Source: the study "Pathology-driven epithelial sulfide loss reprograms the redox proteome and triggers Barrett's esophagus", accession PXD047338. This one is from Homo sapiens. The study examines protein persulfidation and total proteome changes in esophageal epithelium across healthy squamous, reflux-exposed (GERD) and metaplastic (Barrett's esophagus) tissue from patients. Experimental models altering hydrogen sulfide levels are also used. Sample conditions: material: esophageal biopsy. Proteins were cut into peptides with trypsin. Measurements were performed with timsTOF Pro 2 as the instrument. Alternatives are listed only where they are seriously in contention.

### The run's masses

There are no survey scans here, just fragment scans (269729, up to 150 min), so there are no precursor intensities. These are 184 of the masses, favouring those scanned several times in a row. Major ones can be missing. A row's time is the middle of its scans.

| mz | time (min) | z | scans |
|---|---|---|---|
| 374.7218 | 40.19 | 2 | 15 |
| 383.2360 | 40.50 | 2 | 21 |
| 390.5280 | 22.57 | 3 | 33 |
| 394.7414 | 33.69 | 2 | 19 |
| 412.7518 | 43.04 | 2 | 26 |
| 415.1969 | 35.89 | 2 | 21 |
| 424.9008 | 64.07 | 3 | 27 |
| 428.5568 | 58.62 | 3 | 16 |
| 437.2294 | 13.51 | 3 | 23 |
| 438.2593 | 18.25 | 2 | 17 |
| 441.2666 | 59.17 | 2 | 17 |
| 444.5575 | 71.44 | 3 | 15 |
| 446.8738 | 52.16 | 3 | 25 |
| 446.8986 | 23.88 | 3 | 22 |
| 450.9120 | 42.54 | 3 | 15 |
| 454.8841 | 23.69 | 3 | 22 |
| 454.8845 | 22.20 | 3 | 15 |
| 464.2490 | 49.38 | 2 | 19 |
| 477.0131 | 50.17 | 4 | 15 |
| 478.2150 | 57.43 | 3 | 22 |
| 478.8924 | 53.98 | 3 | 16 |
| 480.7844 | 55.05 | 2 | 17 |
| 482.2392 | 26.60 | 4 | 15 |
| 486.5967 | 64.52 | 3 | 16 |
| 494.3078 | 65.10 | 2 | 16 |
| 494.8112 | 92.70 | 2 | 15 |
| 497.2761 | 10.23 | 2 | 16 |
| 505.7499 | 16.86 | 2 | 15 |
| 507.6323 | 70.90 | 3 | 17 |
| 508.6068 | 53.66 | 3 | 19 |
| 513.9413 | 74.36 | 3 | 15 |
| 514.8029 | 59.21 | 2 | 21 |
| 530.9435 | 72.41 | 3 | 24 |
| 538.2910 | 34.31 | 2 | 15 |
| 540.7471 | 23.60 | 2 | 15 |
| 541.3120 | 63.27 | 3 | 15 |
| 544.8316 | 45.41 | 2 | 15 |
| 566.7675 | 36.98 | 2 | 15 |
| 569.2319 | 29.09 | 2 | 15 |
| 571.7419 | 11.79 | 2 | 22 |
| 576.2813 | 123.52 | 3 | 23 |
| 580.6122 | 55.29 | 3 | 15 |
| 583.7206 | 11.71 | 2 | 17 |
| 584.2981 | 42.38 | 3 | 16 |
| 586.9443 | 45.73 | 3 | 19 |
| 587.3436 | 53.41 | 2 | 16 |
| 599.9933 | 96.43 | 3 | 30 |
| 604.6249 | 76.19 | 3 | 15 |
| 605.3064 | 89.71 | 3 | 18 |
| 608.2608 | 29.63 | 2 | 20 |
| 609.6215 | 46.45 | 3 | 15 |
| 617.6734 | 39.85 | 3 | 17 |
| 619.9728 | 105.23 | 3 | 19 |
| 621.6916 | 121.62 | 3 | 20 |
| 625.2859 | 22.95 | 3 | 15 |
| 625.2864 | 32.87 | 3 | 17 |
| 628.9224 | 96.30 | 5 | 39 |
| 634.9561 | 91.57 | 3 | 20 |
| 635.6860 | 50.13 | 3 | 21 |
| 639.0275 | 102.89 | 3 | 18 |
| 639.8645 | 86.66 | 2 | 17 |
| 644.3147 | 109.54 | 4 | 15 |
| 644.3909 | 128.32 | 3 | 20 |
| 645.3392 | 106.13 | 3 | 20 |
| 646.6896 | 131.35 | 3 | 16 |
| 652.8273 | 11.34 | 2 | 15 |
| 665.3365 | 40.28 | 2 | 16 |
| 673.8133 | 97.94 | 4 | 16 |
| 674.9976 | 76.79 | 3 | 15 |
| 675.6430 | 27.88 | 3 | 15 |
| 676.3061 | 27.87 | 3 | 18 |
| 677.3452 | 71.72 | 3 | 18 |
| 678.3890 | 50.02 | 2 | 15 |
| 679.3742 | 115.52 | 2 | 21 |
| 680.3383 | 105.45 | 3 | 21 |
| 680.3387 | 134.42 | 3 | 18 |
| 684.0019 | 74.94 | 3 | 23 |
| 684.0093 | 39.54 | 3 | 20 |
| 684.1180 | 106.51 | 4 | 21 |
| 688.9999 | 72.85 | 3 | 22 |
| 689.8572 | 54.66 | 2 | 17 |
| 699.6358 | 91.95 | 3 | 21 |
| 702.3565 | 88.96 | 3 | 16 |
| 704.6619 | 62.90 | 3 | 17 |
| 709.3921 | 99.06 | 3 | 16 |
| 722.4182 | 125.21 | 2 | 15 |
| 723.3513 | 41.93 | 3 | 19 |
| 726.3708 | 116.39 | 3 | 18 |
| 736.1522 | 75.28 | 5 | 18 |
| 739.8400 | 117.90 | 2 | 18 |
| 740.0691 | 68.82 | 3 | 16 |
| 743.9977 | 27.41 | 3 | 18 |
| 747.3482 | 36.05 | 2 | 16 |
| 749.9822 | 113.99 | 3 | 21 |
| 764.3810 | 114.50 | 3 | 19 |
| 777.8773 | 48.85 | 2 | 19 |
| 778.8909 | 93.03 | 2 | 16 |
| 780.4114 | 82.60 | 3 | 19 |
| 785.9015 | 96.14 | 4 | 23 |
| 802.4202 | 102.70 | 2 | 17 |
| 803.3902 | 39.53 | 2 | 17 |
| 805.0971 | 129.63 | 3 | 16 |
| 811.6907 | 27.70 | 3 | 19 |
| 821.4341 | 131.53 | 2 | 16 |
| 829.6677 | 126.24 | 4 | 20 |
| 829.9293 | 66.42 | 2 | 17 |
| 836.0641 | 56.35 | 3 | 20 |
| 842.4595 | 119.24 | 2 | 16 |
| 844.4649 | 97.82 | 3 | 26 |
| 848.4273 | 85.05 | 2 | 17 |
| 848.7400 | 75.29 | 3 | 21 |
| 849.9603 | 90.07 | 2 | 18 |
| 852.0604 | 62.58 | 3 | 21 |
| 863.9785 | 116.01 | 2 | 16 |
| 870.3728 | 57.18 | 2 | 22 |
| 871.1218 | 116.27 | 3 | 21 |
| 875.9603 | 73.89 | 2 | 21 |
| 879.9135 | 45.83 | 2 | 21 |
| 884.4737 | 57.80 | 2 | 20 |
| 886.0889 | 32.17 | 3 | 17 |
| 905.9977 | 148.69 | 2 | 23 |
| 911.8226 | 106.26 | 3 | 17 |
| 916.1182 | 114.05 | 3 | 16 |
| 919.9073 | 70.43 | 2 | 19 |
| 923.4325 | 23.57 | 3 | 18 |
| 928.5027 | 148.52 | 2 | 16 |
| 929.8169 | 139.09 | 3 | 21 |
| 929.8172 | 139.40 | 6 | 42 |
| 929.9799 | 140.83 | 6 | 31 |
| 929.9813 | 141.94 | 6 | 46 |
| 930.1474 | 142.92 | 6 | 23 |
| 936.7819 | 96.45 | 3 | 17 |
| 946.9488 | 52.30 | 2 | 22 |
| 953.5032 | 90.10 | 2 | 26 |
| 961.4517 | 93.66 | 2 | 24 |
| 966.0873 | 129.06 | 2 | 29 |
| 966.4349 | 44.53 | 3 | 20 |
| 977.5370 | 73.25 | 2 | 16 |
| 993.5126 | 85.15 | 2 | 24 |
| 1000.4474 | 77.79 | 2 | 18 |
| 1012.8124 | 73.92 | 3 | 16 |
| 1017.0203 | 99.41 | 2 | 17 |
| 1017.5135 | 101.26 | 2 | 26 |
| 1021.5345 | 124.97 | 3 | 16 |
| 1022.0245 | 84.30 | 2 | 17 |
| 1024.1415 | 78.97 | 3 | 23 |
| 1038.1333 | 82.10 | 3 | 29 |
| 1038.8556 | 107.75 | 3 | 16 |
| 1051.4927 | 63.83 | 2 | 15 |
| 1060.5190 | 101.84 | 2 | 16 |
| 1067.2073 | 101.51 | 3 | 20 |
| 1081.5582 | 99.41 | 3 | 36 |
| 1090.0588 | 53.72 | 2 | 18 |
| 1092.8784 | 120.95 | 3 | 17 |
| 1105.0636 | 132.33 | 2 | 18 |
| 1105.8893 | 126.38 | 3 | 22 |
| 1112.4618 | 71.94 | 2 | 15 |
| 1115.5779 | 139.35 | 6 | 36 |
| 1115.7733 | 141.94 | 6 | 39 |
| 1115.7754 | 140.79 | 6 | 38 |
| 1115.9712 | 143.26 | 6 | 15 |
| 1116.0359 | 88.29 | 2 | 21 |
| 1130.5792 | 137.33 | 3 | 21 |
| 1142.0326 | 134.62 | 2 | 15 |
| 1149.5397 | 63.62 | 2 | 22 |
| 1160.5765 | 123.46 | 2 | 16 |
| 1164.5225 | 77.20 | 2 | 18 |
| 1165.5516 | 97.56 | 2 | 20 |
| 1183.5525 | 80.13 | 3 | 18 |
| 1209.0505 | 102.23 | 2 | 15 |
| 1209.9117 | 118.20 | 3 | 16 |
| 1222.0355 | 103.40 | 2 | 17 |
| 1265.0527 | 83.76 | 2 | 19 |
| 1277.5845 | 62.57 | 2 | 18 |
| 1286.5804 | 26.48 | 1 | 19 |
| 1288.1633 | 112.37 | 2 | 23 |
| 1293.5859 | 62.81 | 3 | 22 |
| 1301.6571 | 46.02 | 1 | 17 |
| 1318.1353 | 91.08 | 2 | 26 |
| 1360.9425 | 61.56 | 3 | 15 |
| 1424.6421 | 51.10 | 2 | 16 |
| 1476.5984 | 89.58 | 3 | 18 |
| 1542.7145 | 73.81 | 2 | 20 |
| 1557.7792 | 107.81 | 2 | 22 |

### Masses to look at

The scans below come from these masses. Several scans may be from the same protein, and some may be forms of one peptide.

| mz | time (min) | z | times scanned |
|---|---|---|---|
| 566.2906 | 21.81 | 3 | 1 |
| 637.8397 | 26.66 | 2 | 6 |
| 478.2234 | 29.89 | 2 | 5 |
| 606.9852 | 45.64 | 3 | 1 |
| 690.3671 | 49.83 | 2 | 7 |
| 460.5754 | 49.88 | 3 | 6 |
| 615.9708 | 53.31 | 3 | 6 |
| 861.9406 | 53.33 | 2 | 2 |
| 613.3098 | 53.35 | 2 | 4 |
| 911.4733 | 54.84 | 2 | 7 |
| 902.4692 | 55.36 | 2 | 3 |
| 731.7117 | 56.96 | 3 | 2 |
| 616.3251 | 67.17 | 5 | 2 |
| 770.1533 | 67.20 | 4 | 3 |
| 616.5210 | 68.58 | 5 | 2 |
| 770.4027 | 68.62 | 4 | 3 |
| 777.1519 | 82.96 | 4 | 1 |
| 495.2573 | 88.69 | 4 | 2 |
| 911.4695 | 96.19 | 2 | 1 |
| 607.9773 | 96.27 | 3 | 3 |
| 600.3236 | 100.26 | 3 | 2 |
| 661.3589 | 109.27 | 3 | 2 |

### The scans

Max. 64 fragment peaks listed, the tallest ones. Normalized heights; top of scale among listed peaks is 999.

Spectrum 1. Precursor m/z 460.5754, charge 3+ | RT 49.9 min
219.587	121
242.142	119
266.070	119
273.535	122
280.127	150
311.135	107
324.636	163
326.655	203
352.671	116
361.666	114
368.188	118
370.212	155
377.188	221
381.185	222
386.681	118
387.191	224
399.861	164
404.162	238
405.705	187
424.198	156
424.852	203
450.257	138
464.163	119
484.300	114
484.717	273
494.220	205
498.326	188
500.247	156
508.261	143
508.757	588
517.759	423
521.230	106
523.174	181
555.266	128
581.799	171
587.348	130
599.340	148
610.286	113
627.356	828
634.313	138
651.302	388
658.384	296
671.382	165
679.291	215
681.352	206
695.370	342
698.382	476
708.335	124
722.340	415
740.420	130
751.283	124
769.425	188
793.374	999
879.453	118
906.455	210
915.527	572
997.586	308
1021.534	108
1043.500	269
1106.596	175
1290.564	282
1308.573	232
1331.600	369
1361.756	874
Fragment assignments:
y5	587.348
y6 +A	658.384
b5	651.302
b6 +A	722.340
b6^2+	361.666
b7 +A	793.374
b8 +L	906.455
b9^2+ +Q	517.759
b10^2+ +Q	581.799
b6-H2O^2+	352.671
b9-H2O^2+	508.757
a3	381.185
Leading candidate: RVELEAALQQAK and an aluminium ion in place of three protons (+23.958 Da), position not fixed by the fragments
Chance of being right: 0.90
Source protein: Keratin, type II cytoskeletal 4 (KRT4, P19013) (or a close relative), a common contaminant

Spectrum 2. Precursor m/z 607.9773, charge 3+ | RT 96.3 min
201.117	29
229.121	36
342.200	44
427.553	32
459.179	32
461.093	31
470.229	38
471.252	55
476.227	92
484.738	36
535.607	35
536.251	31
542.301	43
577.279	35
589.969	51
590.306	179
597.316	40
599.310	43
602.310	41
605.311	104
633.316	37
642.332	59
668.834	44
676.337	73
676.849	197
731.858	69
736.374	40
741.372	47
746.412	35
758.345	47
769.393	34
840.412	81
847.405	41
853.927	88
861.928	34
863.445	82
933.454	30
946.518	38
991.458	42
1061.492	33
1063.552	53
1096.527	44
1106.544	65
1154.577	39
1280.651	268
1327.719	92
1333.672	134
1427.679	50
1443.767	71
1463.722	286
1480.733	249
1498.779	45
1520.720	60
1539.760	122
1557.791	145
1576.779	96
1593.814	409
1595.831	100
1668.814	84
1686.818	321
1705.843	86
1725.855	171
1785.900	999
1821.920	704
Fragment assignments:
y6	769.393
y7 +A	840.412
y8^2+ +Q	484.738
y9 +Q	1096.527
y10^2+ +L	605.311
y11 +A	1280.651
y12^2+ +A	676.337
y13 +E	1480.733
y14 +L	1593.814
y15^2+ +E	861.928
b2 +VE	229.121
b3 +L	342.200
b4 +E	471.252
b13	1463.722
b14 +L	1576.779
y8-NH3^2+	476.227
y12-H2O	1333.672
y13-H2O^2+	731.858
y15-NH3	1705.843
prec-NH3^3+	602.310
prec	1821.920
Leading candidate: VELEAALQQAKEELAR plus an aluminium ion in place of three protons (+23.958 Da), site not determined
Chance of being right: 0.90
Source protein: Keratin, type II cytoskeletal 4 (KRT4, P19013) (or a close relative), a common contaminant

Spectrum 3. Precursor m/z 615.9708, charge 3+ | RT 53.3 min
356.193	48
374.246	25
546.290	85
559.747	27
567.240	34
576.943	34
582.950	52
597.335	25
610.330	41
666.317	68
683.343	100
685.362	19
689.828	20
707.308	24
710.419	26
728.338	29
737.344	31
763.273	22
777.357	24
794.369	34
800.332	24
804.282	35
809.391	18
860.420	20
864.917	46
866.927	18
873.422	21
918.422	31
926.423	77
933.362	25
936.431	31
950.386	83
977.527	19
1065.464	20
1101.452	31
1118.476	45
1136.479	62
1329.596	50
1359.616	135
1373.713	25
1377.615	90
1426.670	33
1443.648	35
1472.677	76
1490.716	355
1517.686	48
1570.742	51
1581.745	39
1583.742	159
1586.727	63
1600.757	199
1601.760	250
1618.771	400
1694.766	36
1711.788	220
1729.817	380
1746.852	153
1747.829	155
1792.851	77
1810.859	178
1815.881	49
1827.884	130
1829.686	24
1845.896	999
Fragment assignments:
y3 +NLK	374.246
y5 +GD	546.290
y6 +H	683.343
y8 +D[Cation:Al]Q	950.386
y10 +SV	1136.479
y12 +QI	1377.615
y13 +L	1490.716
y14 +Q	1618.771
y15 +Q	1746.852
y15^3+	582.950
b3 +VQQ	356.193
b5 +LQ	597.335
b6 +I	710.419
b13	1472.677
b14 +N	1586.727
y6-NH3	666.317
y7-NH3	794.369
y8-NH3	933.362
y10-H2O	1118.476
y10-H2O^2+	559.747
y12-H2O	1359.616
y13-NH3^2+	737.344
y14-H2O	1600.757
y14-NH3	1601.760
y15-NH3	1729.817
y15-H2O^2+	864.917
b13-NH3^2+	728.338
prec	1845.896
Leading candidate: VQQLQISVDQHGDNLK and an aluminium ion in place of three protons (+23.958 Da), position not fixed by the fragments
Chance of being right: 0.90
Source protein: Keratin, type II cytoskeletal 4 (KRT4, P19013) (or a close relative), a common contaminant

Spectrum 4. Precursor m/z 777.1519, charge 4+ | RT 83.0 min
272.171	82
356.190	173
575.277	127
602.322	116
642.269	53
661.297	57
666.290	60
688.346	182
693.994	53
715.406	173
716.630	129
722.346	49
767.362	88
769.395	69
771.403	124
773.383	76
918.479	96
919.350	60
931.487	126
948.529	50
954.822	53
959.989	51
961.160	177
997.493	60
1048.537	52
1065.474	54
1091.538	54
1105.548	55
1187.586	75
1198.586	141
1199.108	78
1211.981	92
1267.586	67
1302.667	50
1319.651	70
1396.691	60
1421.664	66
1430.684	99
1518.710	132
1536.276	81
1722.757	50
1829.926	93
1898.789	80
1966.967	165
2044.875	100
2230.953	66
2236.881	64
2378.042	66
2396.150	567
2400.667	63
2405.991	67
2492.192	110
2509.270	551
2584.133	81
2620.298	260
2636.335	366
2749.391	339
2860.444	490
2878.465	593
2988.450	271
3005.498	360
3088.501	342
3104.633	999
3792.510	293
Fragment assignments:
y5	602.322
y6 +I	715.406
y8 +SE	931.487
y11 +NTK[Formyl]	1302.667
y16	1829.926
y17 +H	1966.967
y19^2+ +DQ	1105.548
y21 +SV	2396.150
y21^2+	1198.586
y22 +I	2509.270
y25 +QLQ	2878.465
b3 +VQQ	356.190
y22-NH3	2492.192
y23-NH3	2620.298
y25-H2O	2860.444
y26-H2O	2988.450
b13-H2O	1430.684
b14-NH3^2+	773.383
b21-NH3^2+	1187.586
Leading candidate: VQQLQISVDQHGDNLKNTK[Formyl]SEIAELNR
Chance of being right: 0.30
Alternative assignments: VQQLQISVDQHGDNLKNT[Formyl]KSEIAELNR (prob. 0.05); none of these (prob. 0.65)
Source protein: Keratin, type II cytoskeletal 4 (KRT4, P19013) (or a close relative), a common contaminant, if the peptide is right

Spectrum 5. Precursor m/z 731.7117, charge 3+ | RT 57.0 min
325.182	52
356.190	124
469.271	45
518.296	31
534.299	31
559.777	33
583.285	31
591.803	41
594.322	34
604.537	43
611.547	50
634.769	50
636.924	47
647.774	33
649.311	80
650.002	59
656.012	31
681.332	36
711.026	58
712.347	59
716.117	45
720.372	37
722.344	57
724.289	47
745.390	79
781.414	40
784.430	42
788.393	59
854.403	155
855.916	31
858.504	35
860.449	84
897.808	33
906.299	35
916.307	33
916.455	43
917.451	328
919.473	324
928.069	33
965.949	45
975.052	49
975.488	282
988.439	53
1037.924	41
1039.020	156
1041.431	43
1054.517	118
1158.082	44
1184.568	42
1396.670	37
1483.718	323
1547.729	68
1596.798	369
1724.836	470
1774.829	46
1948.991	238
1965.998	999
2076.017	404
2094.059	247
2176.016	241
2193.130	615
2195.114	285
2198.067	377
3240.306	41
Against scan 3, this peptide measures about 347.22 Da heavier. Recurring here: scan 3's b3. Moved by the same mass: that scan's y10 to 1483.718 (y13 here), y12 to 1724.836 (y15 here), y14 to 1965.998 (y17 here), y15 to 2094.059 (y18 here).
Fragment assignments:
y4	518.296
y7 +DNL	860.449
y8 +G	917.451
y9 +H	1054.517
y10^2+ +Q	591.803
y11^2+ +D	649.311
y12 +V	1396.670
y13 +S	1483.718
y14 +I	1596.798
y15 +Q	1724.836
y16^2+ +L	919.473
y17 +Q	1965.998
y18 +Q	2094.059
b3 +VQQ	356.190
b4 +L	469.271
b16^2+	916.455
y10-NH3^2+	583.285
y15-NH3^2+	854.403
y17-NH3	1948.991
y18-H2O	2076.017
y18-NH3^2+	1039.020
prec	2193.130
Leading candidate: VQQLQISVDQHGDNLK[Formyl]NTK
Chance of being right: 0.80
Alternative assignments: VQQLQISVDQHGDNLKNTK[Formyl] (prob. 0.05); none of these (prob. 0.15)
Source protein: Keratin, type II cytoskeletal 4 (KRT4, P19013) (or a close relative), a common contaminant

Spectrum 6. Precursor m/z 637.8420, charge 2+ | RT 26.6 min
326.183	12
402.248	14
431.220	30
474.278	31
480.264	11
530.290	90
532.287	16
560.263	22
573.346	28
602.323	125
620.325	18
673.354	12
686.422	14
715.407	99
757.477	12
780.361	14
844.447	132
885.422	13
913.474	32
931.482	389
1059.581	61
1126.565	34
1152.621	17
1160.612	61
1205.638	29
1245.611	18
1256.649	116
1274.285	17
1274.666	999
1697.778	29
Fragment assignments:
y3 +LNR	402.248
y5 +AE	602.323
y6 +I	715.407
y7 +E	844.447
y8 +S	931.482
y9 +K	1059.581
y9^2+	530.290
y10 +T	1160.612
b4	431.220
b5 +E	560.263
b6 +I	673.354
y8-H2O	913.474
b3-H2O	326.183
prec	1274.666
Leading candidate: NTKSEIAELNR
Chance of being right: 0.99
Source protein: Keratin, type II cytoskeletal 4 (KRT4, P19013) (or a close relative), a common contaminant

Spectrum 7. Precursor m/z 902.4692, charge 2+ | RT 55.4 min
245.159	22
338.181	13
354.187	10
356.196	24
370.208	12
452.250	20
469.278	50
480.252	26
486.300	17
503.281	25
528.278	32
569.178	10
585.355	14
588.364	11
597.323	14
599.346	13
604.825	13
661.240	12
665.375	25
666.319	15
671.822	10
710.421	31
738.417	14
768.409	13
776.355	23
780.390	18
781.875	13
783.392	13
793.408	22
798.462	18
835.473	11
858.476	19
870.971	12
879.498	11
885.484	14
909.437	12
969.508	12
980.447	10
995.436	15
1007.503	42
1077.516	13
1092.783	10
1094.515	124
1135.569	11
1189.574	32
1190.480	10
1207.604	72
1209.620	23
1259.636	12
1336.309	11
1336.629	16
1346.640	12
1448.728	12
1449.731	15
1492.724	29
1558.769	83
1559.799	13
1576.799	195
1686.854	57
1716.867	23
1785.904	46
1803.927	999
Against scan 3, this peptide measures about 41.97 Da lighter. The peaks in common include scan 3's b3 and b6. Shifted by that mass: scan 3's y10 to 1094.515, y13 to 1448.728, y14 to 1576.799.
Fragment assignments:
y5	528.278
y7 +QH	793.408
y9 +VD	1007.503
y10 +S	1094.515
y11 +I	1207.604
y13 +LQ	1448.728
y14 +Q	1576.799
b3 +VQQ	356.196
b4 +L	469.278
b6 +QI	710.421
y7-NH3	776.355
y10-NH3	1077.516
y11-H2O	1189.574
y14-H2O	1558.769
y14-NH3	1559.799
y14-NH3^2+	780.390
y15-H2O	1686.854
b3-H2O	338.181
b4-NH3	452.250
b8-NH3	879.498
b11-NH3	1259.636
prec	1803.927
internal QQL	370.208
y13 iso1	1449.731
Leading candidate: VQQLQISVDQHGD[Dehydrated]NLK
Chance of being right: 0.70
Alternative assignments: none of these (prob. 0.30)
Source protein: Keratin, type II cytoskeletal 4 (KRT4, P19013) (or a close relative), a common contaminant, if the peptide is right

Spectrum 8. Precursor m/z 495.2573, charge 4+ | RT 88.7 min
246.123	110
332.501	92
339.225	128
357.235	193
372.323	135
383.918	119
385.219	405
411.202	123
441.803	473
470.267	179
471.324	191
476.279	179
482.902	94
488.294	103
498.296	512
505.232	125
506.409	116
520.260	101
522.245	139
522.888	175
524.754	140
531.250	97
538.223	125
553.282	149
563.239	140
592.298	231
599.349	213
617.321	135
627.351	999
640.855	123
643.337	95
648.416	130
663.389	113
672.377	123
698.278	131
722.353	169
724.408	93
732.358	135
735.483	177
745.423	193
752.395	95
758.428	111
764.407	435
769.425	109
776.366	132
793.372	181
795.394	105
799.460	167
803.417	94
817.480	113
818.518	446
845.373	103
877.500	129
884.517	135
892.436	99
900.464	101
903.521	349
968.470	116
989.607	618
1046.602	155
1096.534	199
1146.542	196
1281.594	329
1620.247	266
Fragment assignments: nothing assigned
Leading candidate: no peptide assigned

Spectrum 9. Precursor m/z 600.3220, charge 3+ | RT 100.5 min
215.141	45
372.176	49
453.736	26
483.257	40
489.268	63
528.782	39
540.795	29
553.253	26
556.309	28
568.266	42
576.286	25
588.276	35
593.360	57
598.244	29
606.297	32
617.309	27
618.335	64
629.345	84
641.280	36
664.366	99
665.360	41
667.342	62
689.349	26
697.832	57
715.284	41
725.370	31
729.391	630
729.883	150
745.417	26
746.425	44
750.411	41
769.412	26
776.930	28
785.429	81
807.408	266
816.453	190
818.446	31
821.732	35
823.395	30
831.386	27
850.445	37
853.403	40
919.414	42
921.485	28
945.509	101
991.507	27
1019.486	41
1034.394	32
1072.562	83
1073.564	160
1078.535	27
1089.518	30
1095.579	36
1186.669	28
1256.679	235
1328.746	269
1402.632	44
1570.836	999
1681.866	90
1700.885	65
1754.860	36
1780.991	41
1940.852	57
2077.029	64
Relative to scan 2, this peptide measures about 22.97 Da lighter. Moved by the same mass, divided by the ion's charge: that scan's y9 to 1073.564, y14 to 1570.836, y15^2+ to 850.445.
Fragment assignments:
y6	745.417
y7 +A	816.453
y8 +Q[Deamidated]	945.509
y9 +Q	1073.564
y11^2+ +AL	629.345
y13^2+ +EA	729.391
y14 +L	1570.836
y15^2+ +E	850.445
y14-H2O^2+	776.930
y15-H2O	1681.866
internal ELE	372.176
Leading candidate: VELEAALQQ[Deamidated]AKEELAR
Chance of being right: 0.90
Alternative assignments: VELEAALQ[Deamidated]QAKEELAR (prob. 0.05)
Source protein: Keratin, type II cytoskeletal 4 (KRT4, P19013) (or a close relative), a common contaminant

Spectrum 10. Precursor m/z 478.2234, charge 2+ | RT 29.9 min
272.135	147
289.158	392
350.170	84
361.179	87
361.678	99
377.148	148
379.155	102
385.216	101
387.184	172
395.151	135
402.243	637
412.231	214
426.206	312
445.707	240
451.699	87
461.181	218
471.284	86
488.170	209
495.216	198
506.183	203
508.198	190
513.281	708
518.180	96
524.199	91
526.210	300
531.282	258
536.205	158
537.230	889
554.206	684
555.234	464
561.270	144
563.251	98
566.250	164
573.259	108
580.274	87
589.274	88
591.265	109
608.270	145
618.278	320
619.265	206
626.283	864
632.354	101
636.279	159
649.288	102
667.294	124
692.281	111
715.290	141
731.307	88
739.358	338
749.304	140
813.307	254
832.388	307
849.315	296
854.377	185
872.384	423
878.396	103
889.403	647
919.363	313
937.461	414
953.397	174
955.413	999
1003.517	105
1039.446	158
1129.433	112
Fragment assignments: nothing assigned
Leading candidate: unidentified

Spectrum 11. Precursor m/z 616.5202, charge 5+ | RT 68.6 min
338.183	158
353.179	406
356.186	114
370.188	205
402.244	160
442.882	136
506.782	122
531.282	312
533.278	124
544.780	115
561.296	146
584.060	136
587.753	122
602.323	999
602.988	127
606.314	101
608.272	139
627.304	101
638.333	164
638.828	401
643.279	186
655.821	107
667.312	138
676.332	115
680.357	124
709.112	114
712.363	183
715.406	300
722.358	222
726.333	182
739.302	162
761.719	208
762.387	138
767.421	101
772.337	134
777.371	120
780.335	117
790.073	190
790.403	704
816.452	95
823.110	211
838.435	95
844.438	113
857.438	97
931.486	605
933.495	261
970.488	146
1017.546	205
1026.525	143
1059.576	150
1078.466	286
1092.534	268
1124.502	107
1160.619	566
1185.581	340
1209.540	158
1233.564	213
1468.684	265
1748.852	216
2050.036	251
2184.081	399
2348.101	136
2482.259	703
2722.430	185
Compared with scan 6, this peptide measures about 1803.90 Da heavier. The peaks in common include scan 6's y3, y5, y6, y7, y8, y9 and y10.
Fragment assignments:
y3 +LNR	402.244
y4 +E	531.282
y5 +A	602.323
y6 +I	715.406
y7 +E	844.438
y8 +S	931.486
y9 +K	1059.576
y10 +T	1160.619
y11^2+ +N[Deamidated]	638.333
y17^2+	970.488
y21^3+	790.403
y22 +I	2482.259
b3 +VQQ	356.186
b11^2+	638.828
b15^2+	838.435
y18-H2O	2050.036
b3-H2O	338.183
Leading candidate: VQQLQISVDQHGDNLKN[Deamidated]TKSEIAELNR
Chance of being right: 0.85
Alternative assignments: VQQLQISVDQHGDN[Deamidated]LKNTKSEIAELNR (prob. 0.10)
Source protein: Keratin, type II cytoskeletal 4 (KRT4, P19013) (or a close relative), a common contaminant

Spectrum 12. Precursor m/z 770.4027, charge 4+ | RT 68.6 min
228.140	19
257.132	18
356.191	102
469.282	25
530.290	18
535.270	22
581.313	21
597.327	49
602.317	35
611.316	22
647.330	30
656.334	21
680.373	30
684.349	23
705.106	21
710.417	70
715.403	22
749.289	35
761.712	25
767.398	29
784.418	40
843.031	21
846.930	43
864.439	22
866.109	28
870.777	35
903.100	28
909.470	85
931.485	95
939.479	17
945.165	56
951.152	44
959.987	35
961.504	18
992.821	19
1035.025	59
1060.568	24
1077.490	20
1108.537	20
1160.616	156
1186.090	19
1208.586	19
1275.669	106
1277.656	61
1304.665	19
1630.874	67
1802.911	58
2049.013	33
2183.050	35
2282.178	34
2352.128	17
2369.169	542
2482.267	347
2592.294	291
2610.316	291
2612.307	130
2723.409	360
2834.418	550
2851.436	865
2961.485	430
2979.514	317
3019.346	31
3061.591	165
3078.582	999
The same neutral mass as scan 11, at another charge and at about the same time. The peaks in common include scan 11's b3, y5, y6, y8, y10 and y22.
Fragment assignments:
y5	602.317
y6 +I	715.403
y8 +SE	931.485
y9^2+ +K	530.290
y10 +T	1160.616
y11 +N[Deamidated]	1275.669
y14 +NLK	1630.874
y16 +GD	1802.911
y17^3+ +H	647.330
y19 +DQ	2183.050
y20 +V	2282.178
y21 +S	2369.169
y22 +I	2482.267
y23 +Q	2610.316
y23^3+	870.777
y24 +L	2723.409
y25 +Q	2851.436
y25^3+	951.152
y26 +Q	2979.514
b3 +VQQ	356.191
b4 +L	469.282
b5 +Q	597.327
b6 +I	710.417
b17^2+	959.987
y15-H2O^2+	864.439
y17-H2O^2+	961.504
y21-NH3	2352.128
y23-H2O	2592.294
y25-NH3	2834.418
y26-H2O	2961.485
prec	3078.582
Leading candidate: VQQLQISVDQHGDNLKN[Deamidated]TKSEIAELNR
Chance of being right: 0.90
Alternative assignments: VQQLQISVDQHGDN[Deamidated]LKNTKSEIAELNR (prob. 0.05)
Source protein: Keratin, type II cytoskeletal 4 (KRT4, P19013) (or a close relative), a common contaminant

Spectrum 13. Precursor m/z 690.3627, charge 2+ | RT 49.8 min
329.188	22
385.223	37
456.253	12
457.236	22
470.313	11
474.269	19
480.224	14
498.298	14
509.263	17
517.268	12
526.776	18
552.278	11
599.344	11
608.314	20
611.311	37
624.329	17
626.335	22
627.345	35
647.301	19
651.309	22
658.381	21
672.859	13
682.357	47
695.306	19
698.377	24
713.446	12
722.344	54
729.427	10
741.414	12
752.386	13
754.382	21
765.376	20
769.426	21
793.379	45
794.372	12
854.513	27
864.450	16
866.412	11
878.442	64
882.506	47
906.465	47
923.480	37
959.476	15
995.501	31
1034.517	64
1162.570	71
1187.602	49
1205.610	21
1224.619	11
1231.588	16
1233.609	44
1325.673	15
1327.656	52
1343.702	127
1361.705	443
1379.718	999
The same neutral mass as scan 1, at another charge and at about the same time. A modification may sit on another residue here, which would move the fragments between the two sites. Recurring here: that scan's b5, b6, b7, b8 and y6.
Fragment assignments:
y4	474.269
y6 +AL	658.381
y7 +A	729.427
y9 +LE[Cation:Al]	995.501
b3 +RVE	385.223
b4 +L	498.298
b5 +E[Cation:Al]	651.309
b6 +A	722.344
b7 +A	793.379
b8 +L	906.465
b9 +Q	1034.517
b10 +Q	1162.570
b11 +A	1233.609
y3-NH3	329.188
y4-NH3	457.236
y11-H2O	1205.610
b11-H2O^2+	608.314
prec	1379.718
Leading candidate: RVELEAALQQAK and an aluminium ion in place of three protons (+23.958 Da), position not fixed by the fragments
Chance of being right: 0.90
Source protein: Keratin, type II cytoskeletal 4 (KRT4, P19013) (or a close relative), a common contaminant

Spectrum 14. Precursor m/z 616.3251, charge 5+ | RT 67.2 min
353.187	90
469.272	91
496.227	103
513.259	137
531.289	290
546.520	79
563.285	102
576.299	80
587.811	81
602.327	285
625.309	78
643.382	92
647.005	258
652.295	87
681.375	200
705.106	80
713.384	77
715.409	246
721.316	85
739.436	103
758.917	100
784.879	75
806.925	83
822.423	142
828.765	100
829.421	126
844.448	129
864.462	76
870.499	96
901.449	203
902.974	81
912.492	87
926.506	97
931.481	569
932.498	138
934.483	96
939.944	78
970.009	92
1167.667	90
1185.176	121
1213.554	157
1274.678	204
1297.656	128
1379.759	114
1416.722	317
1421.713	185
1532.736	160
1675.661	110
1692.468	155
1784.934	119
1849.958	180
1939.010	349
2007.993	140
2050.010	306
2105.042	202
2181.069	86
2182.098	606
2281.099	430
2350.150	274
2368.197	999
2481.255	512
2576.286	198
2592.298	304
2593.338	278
Against scan 11, this peptide measures about 0.98 Da lighter. Shared peaks include scan 11's y4, y5, y6, y7 and y8. Moved by the same mass, divided by the ion's charge: scan 11's y17^2+ to 970.009, y22 to 2481.255.
Fragment assignments:
y4	531.289
y5 +A	602.327
y6 +I	715.409
y7 +E	844.448
y8 +S	931.481
y11 +NTK	1274.678
y17	1939.010
y17^2+	970.009
y17^3+	647.005
y19 +DQ	2182.098
y21 +SV	2368.197
y22 +I	2481.255
b4	469.272
y14-NH3^2+	806.925
y15-NH3^2+	864.462
y16-NH3	1784.934
y18-NH3	2050.010
y21-H2O	2350.150
y23-NH3	2592.298
y25-H2O^2+	1416.722
b15-H2O^2+	829.421
Leading candidate: VQQLQISVDQHGDNLKNTKSEIAELNR
Chance of being right: 0.90
Source protein: Keratin, type II cytoskeletal 4 (KRT4, P19013) (or a close relative), a common contaminant

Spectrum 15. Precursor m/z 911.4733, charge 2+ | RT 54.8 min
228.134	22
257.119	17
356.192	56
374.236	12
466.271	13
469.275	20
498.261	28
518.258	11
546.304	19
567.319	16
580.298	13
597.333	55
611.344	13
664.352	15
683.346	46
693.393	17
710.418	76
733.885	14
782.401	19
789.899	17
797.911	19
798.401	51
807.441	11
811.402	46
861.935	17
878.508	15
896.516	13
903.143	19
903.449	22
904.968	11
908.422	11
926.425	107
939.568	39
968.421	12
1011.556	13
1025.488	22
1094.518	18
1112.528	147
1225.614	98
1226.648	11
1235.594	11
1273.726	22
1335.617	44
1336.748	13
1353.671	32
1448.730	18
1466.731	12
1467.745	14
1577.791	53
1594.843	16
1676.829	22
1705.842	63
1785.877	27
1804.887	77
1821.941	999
Against scan 3, the neutral mass is about 23.96 Da lighter. The peaks in common include scan 3's b3, b5, b6, y3 and y6. Moved by the same mass: scan 3's y8 to 926.425, y10 to 1112.528, y12 to 1353.671.
Fragment assignments:
y3 +NLK	374.236
y6 +HGD	683.346
y7 +Q	811.402
y8 +D	926.425
y9 +V	1025.488
y10 +S	1112.528
y11 +I	1225.614
y12 +Q	1353.671
y13^2+ +L	733.885
y14^2+ +Q	797.911
y15^2+ +Q	861.935
b2 +VQ	228.134
b3 +Q	356.192
b4 +L	469.275
b5 +Q	597.333
b6 +I	710.418
b8 +SV	896.516
b9 +D	1011.556
y8-H2O	908.422
y10-H2O	1094.518
y14-NH3	1577.791
y15-NH3	1705.842
b6-NH3	693.393
b8-H2O	878.508
prec	1821.941
Leading candidate: VQQLQISVDQHGDNLK
Chance of being right: 0.99
Source protein: Keratin, type II cytoskeletal 4 (KRT4, P19013) (or a close relative), a common contaminant

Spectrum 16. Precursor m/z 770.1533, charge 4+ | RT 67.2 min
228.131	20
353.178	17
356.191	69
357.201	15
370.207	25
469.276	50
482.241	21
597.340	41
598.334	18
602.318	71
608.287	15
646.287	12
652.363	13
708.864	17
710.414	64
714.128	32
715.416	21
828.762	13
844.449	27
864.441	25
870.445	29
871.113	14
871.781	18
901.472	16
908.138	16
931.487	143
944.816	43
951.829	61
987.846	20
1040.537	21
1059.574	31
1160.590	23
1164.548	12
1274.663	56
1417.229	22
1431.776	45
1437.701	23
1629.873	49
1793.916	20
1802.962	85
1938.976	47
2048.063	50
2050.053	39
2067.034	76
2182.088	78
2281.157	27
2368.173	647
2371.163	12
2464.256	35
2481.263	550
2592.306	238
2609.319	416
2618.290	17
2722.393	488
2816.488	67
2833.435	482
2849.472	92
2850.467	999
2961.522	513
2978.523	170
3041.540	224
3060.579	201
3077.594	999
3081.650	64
Same neutral mass as scan 14, in a different charge state and at about the same time. Recurring here: that scan's y6, y7, y8, y11, y17, y19, y21 and y22.
Fragment assignments:
y5	602.318
y6 +I	715.416
y7 +E	844.449
y8 +S	931.487
y9 +K	1059.574
y11 +NT	1274.663
y14 +NLK	1629.873
y16^2+ +GD	901.472
y17 +H	1938.976
y18 +Q	2067.034
y19 +D	2182.088
y20 +V	2281.157
y21 +S	2368.173
y22 +I	2481.263
y23 +Q	2609.319
y23^3+	870.445
y24 +L	2722.393
y24^3+	908.138
y25 +Q	2850.467
y26 +Q	2978.523
b2 +VQ	228.131
b3 +Q	356.191
b4 +L	469.276
b5 +Q	597.340
b6 +I	710.414
y15-NH3^2+	864.441
y18-NH3	2050.053
y22-NH3	2464.256
y23-NH3	2592.306
y25-NH3	2833.435
y25-NH3^2+	1417.229
y26-NH3	2961.522
prec	3077.594
internal QQL	370.207
Leading candidate: VQQLQISVDQHGDNLKNTKSEIAELNR
Chance of being right: 0.99
Source protein: Keratin, type II cytoskeletal 4 (KRT4, P19013) (or a close relative), a common contaminant

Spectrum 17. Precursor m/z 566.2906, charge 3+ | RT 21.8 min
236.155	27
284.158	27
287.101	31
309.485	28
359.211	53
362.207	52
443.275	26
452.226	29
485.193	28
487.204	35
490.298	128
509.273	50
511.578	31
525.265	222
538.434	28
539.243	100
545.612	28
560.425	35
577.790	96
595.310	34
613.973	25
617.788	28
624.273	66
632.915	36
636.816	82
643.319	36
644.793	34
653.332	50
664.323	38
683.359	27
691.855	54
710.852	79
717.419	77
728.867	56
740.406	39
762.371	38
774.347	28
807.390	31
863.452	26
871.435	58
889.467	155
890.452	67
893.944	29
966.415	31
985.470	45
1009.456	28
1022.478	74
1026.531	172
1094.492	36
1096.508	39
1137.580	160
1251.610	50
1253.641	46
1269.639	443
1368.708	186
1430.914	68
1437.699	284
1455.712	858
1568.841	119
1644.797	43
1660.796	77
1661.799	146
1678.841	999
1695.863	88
Fragment assignments:
y3 +NTK	362.207
y4 +K	490.298
y6 +NL	717.419
y6^2+	359.211
y8 +GD	889.467
y9 +H	1026.531
y10^2+ +Q	577.790
y11 +D	1269.639
y12 +V	1368.708
y13 +S	1455.712
b10	1094.492
y10-NH3	1137.580
y11-H2O	1251.610
y13-H2O	1437.699
b5-H2O	525.265
b6-H2O	653.332
b10-NH3^2+	539.243
Leading candidate: QISVDQHGDNLKNTK
Chance of being right: 0.99
Source protein: Keratin, type II cytoskeletal 4 (KRT4, P19013) (or a close relative), a common contaminant

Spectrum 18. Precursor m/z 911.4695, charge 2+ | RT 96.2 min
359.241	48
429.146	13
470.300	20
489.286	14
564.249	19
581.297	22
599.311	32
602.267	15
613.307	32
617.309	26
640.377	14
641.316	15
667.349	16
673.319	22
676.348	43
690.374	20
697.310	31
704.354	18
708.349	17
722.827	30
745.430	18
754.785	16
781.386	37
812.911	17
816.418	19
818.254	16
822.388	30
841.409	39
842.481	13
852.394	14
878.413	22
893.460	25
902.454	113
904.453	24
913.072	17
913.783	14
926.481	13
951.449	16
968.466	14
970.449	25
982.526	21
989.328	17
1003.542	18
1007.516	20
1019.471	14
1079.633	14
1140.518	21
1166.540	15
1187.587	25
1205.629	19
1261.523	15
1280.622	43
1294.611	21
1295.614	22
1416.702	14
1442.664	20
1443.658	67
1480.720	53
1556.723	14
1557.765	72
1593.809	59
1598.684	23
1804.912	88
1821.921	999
Fragment assignments: nothing assigned
Leading candidate: none found

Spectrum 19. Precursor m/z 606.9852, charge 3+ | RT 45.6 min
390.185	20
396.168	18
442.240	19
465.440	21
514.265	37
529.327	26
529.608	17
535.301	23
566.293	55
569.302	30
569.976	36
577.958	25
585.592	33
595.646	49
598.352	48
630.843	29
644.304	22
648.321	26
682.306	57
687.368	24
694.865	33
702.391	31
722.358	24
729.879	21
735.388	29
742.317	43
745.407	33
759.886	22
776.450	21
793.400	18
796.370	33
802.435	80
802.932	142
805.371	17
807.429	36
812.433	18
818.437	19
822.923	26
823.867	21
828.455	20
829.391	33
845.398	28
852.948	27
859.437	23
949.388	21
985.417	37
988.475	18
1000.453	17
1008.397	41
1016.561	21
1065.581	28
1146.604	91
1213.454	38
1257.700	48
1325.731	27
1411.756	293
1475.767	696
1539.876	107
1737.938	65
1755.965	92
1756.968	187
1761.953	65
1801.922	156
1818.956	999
Relative to scan 6, the neutral mass is about 544.26 Da heavier. Shifted by that mass, divided by the ion's charge: that scan's y5 to 1146.604 (y9 here), y8 to 1475.767 (y12 here), y9^2+ to 802.435 (y13^2+ here).
Fragment assignments:
y9	1146.604
y11^2+ +EI	694.865
y12 +S	1475.767
y13^2+ +K	802.435
y14^2+ +T	852.948
b14^2+	822.923
y12-CH4SO	1411.756
y12-NH3^2+	729.879
prec	1818.956
y13^2+ iso1	802.932
Leading candidate: NTKSEIAELNRM[Oxidation]IQR
Chance of being right: 0.90
Source protein: Keratin, type II cytoskeletal 4 (KRT4, P19013) (or a close relative), a common contaminant

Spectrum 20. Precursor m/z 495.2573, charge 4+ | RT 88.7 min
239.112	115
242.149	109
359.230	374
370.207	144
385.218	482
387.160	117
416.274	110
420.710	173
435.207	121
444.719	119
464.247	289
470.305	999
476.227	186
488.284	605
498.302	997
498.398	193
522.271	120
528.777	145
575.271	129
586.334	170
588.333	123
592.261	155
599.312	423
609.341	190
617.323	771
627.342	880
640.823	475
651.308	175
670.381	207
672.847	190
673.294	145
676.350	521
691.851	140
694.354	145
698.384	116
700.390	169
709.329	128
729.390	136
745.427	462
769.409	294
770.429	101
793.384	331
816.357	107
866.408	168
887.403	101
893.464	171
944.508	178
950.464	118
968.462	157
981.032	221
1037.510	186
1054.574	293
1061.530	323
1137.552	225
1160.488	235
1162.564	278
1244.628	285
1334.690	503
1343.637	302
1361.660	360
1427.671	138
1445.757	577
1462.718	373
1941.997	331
Fragment assignments: nothing assigned
Leading candidate: no peptide assigned

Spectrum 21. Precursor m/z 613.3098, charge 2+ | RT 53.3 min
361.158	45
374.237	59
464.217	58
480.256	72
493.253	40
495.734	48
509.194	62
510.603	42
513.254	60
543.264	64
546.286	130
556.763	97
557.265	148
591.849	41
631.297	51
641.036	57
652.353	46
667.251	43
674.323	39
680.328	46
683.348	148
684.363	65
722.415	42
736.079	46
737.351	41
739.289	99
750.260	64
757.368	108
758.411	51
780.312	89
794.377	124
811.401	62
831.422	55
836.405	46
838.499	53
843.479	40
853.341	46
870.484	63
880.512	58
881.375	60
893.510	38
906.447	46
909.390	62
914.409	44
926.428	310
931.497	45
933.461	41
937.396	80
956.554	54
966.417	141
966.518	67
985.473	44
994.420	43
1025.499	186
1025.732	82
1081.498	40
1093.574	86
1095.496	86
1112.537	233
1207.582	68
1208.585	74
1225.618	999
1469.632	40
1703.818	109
Compared with scan 15, this peptide measures about 596.33 Da lighter. The peaks in common include that scan's y3, y6, y7, y8, y9 and y10.
Fragment assignments:
y3 +NLK	374.237
y5 +GD	546.286
y6 +H	683.348
y7 +Q	811.401
y8 +D	926.428
y9 +V	1025.499
y9^2+	513.254
y10 +S	1112.537
y10^2+	556.763
b5	543.264
b6 +H	680.328
b7 +G	737.351
b9 +DN	966.417
y7-NH3	794.377
y8-NH3	909.390
y10-NH3	1095.496
prec	1225.618
Leading candidate: ISVDQHGDNLK
Chance of being right: 0.99
Source protein: Keratin, type II cytoskeletal 4 (KRT4, P19013) (or a close relative), a common contaminant

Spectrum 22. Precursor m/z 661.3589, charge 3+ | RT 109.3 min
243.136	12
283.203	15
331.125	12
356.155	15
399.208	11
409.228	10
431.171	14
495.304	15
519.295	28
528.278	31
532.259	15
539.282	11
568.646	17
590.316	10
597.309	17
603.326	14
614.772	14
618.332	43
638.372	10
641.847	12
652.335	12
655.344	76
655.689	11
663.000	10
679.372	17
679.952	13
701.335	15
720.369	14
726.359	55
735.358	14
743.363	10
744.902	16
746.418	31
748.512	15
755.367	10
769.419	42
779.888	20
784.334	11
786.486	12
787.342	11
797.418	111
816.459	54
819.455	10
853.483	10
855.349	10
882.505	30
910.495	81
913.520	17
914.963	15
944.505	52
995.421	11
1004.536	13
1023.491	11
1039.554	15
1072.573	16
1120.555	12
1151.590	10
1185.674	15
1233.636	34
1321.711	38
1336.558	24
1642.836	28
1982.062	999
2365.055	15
Fragment assignments:
y7	816.459
y8 +Q	944.505
y9 +Q	1072.573
y10 +L	1185.674
b5	655.344
b7 +AA	797.418
b7^2+	399.208
b8 +L	910.495
y9-NH3^2+	528.278
y13-NH3^2+	720.369
a7	769.419
a8	882.505
prec-NH3^3+	655.689
prec	1982.062
Leading candidate: [Formyl]-RVELEAALQQAKEELAR
Chance of being right: 0.25
Alternative assignments: none of these (prob. 0.75)
Source protein: Keratin, type II cytoskeletal 4 (KRT4, P19013) (or a close relative), a common contaminant, if the peptide is right

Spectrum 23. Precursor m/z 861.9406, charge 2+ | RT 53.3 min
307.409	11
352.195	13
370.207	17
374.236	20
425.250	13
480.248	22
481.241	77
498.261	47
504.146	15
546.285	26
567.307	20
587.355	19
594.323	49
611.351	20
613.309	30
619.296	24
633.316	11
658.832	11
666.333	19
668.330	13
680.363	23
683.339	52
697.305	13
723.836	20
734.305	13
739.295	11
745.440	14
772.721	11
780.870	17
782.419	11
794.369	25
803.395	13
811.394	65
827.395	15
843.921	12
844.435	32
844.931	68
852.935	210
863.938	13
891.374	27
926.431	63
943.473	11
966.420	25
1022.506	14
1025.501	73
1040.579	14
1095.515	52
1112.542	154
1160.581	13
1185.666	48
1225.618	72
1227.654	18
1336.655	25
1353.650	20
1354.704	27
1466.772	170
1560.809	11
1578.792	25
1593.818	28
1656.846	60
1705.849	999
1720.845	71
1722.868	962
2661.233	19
Against scan 15, this peptide measures about 99.07 Da lighter. The peaks in common include scan 15's y3, y6, y7, y8, y9, y10, y11 and y12. Shifted by that mass: scan 15's b4 to 370.207 (b3 here), b5 to 498.261 (b4 here), b6 to 611.351 (b5 here).
Fragment assignments:
y3 +NLK	374.236
y5 +GD	546.285
y6 +H	683.339
y7 +Q	811.394
y8 +D	926.431
y9 +V	1025.501
y10 +S	1112.542
y11 +I	1225.618
y11^2+	613.309
y12 +Q	1353.650
y13 +L	1466.772
b3 +QQL	370.207
b4 +Q	498.261
b5 +I	611.351
y6-NH3	666.333
y7-NH3	794.369
y10-NH3	1095.515
y12-NH3	1336.655
y12-H2O^2+	668.330
b3-H2O	352.195
b4-H2O	480.248
b4-NH3	481.241
b5-NH3	594.323
b6-H2O	680.363
b10-NH3	1160.581
b13-NH3^2+	723.836
prec-H2O^2+	852.935
prec	1722.868
Leading candidate: QQLQISVDQHGDNLK
Chance of being right: 0.99
Source protein: Keratin, type II cytoskeletal 4 (KRT4, P19013) (or a close relative), a common contaminant

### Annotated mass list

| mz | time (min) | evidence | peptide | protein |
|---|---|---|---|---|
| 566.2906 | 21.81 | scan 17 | QISVDQHGDNLKNTK | KRT4 (or a close relative), a contaminant |
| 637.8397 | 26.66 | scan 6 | NTKSEIAELNR | KRT4 (or a close relative), a contaminant |
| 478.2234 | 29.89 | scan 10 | unknown | - |
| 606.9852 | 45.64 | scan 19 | NTKSEIAELNRM[Oxidation]IQR | KRT4 (or a close relative), a contaminant |
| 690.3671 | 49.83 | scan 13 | RVELEAALQQAK plus an aluminium ion in place of three protons (+23.958 Da), site not determined | KRT4 (or a close relative), a contaminant |
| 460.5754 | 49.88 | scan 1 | RVELEAALQQAK with an aluminium ion in place of three protons (+23.958 Da) (unlocalised) | KRT4 (or a close relative), a contaminant |
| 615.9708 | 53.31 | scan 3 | VQQLQISVDQHGDNLK with an aluminium ion in place of three protons (+23.958 Da) (unlocalised) | KRT4 (or a close relative), a contaminant |
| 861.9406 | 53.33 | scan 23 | QQLQISVDQHGDNLK | KRT4 (or a close relative), a contaminant |
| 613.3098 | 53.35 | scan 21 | ISVDQHGDNLK | KRT4 (or a close relative), a contaminant |
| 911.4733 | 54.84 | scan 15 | VQQLQISVDQHGDNLK | KRT4 (or a close relative), a contaminant |
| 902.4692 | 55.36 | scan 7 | VQQLQISVDQHGD[Dehydrated]NLK (uncertain) | KRT4 (or a close relative), a contaminant, if the peptide is right |
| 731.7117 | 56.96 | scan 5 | VQQLQISVDQHGDNLK[Formyl]NTK (site uncertain) | KRT4 (or a close relative), a contaminant |
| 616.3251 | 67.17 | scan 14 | VQQLQISVDQHGDNLKNTKSEIAELNR | KRT4 (or a close relative), a contaminant |
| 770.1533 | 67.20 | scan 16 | VQQLQISVDQHGDNLKNTKSEIAELNR | KRT4 (or a close relative), a contaminant |
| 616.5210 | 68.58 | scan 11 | VQQLQISVDQHGDNLKN[Deamidated]TKSEIAELNR (site uncertain) | KRT4 (or a close relative), a contaminant |
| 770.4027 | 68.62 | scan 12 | VQQLQISVDQHGDNLKN[Deamidated]TKSEIAELNR (site uncertain) | KRT4 (or a close relative), a contaminant |
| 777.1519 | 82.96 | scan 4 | VQQLQISVDQHGDNLKNTK[Formyl]SEIAELNR (only a guess) | KRT4 (or a close relative), a contaminant, if the peptide is right |
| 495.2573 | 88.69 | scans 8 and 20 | unknown | - |
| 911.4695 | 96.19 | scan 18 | unknown | - |
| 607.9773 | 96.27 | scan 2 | VELEAALQQAKEELAR with an aluminium ion in place of three protons (+23.958 Da) (unlocalised) | KRT4 (or a close relative), a contaminant |
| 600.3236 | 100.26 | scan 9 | VELEAALQQ[Deamidated]AKEELAR (site uncertain) | KRT4 (or a close relative), a contaminant |
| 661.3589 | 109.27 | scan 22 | [Formyl]-RVELEAALQQAKEELAR (only a guess) | KRT4 (or a close relative), a contaminant, if the peptide is right |

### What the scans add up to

- Scans 1, 2, 3, 5, 6, 9, 11, 12, 13, 14, 15, 16, 17, 19, 21 and 23: 10 peptides of Keratin, type II cytoskeletal 4 (KRT4, P19013), a common contaminant. These scans cover residues 334-364 and 401-417 of its 520 residues. Scans 4, 7 and 22 may belong here too.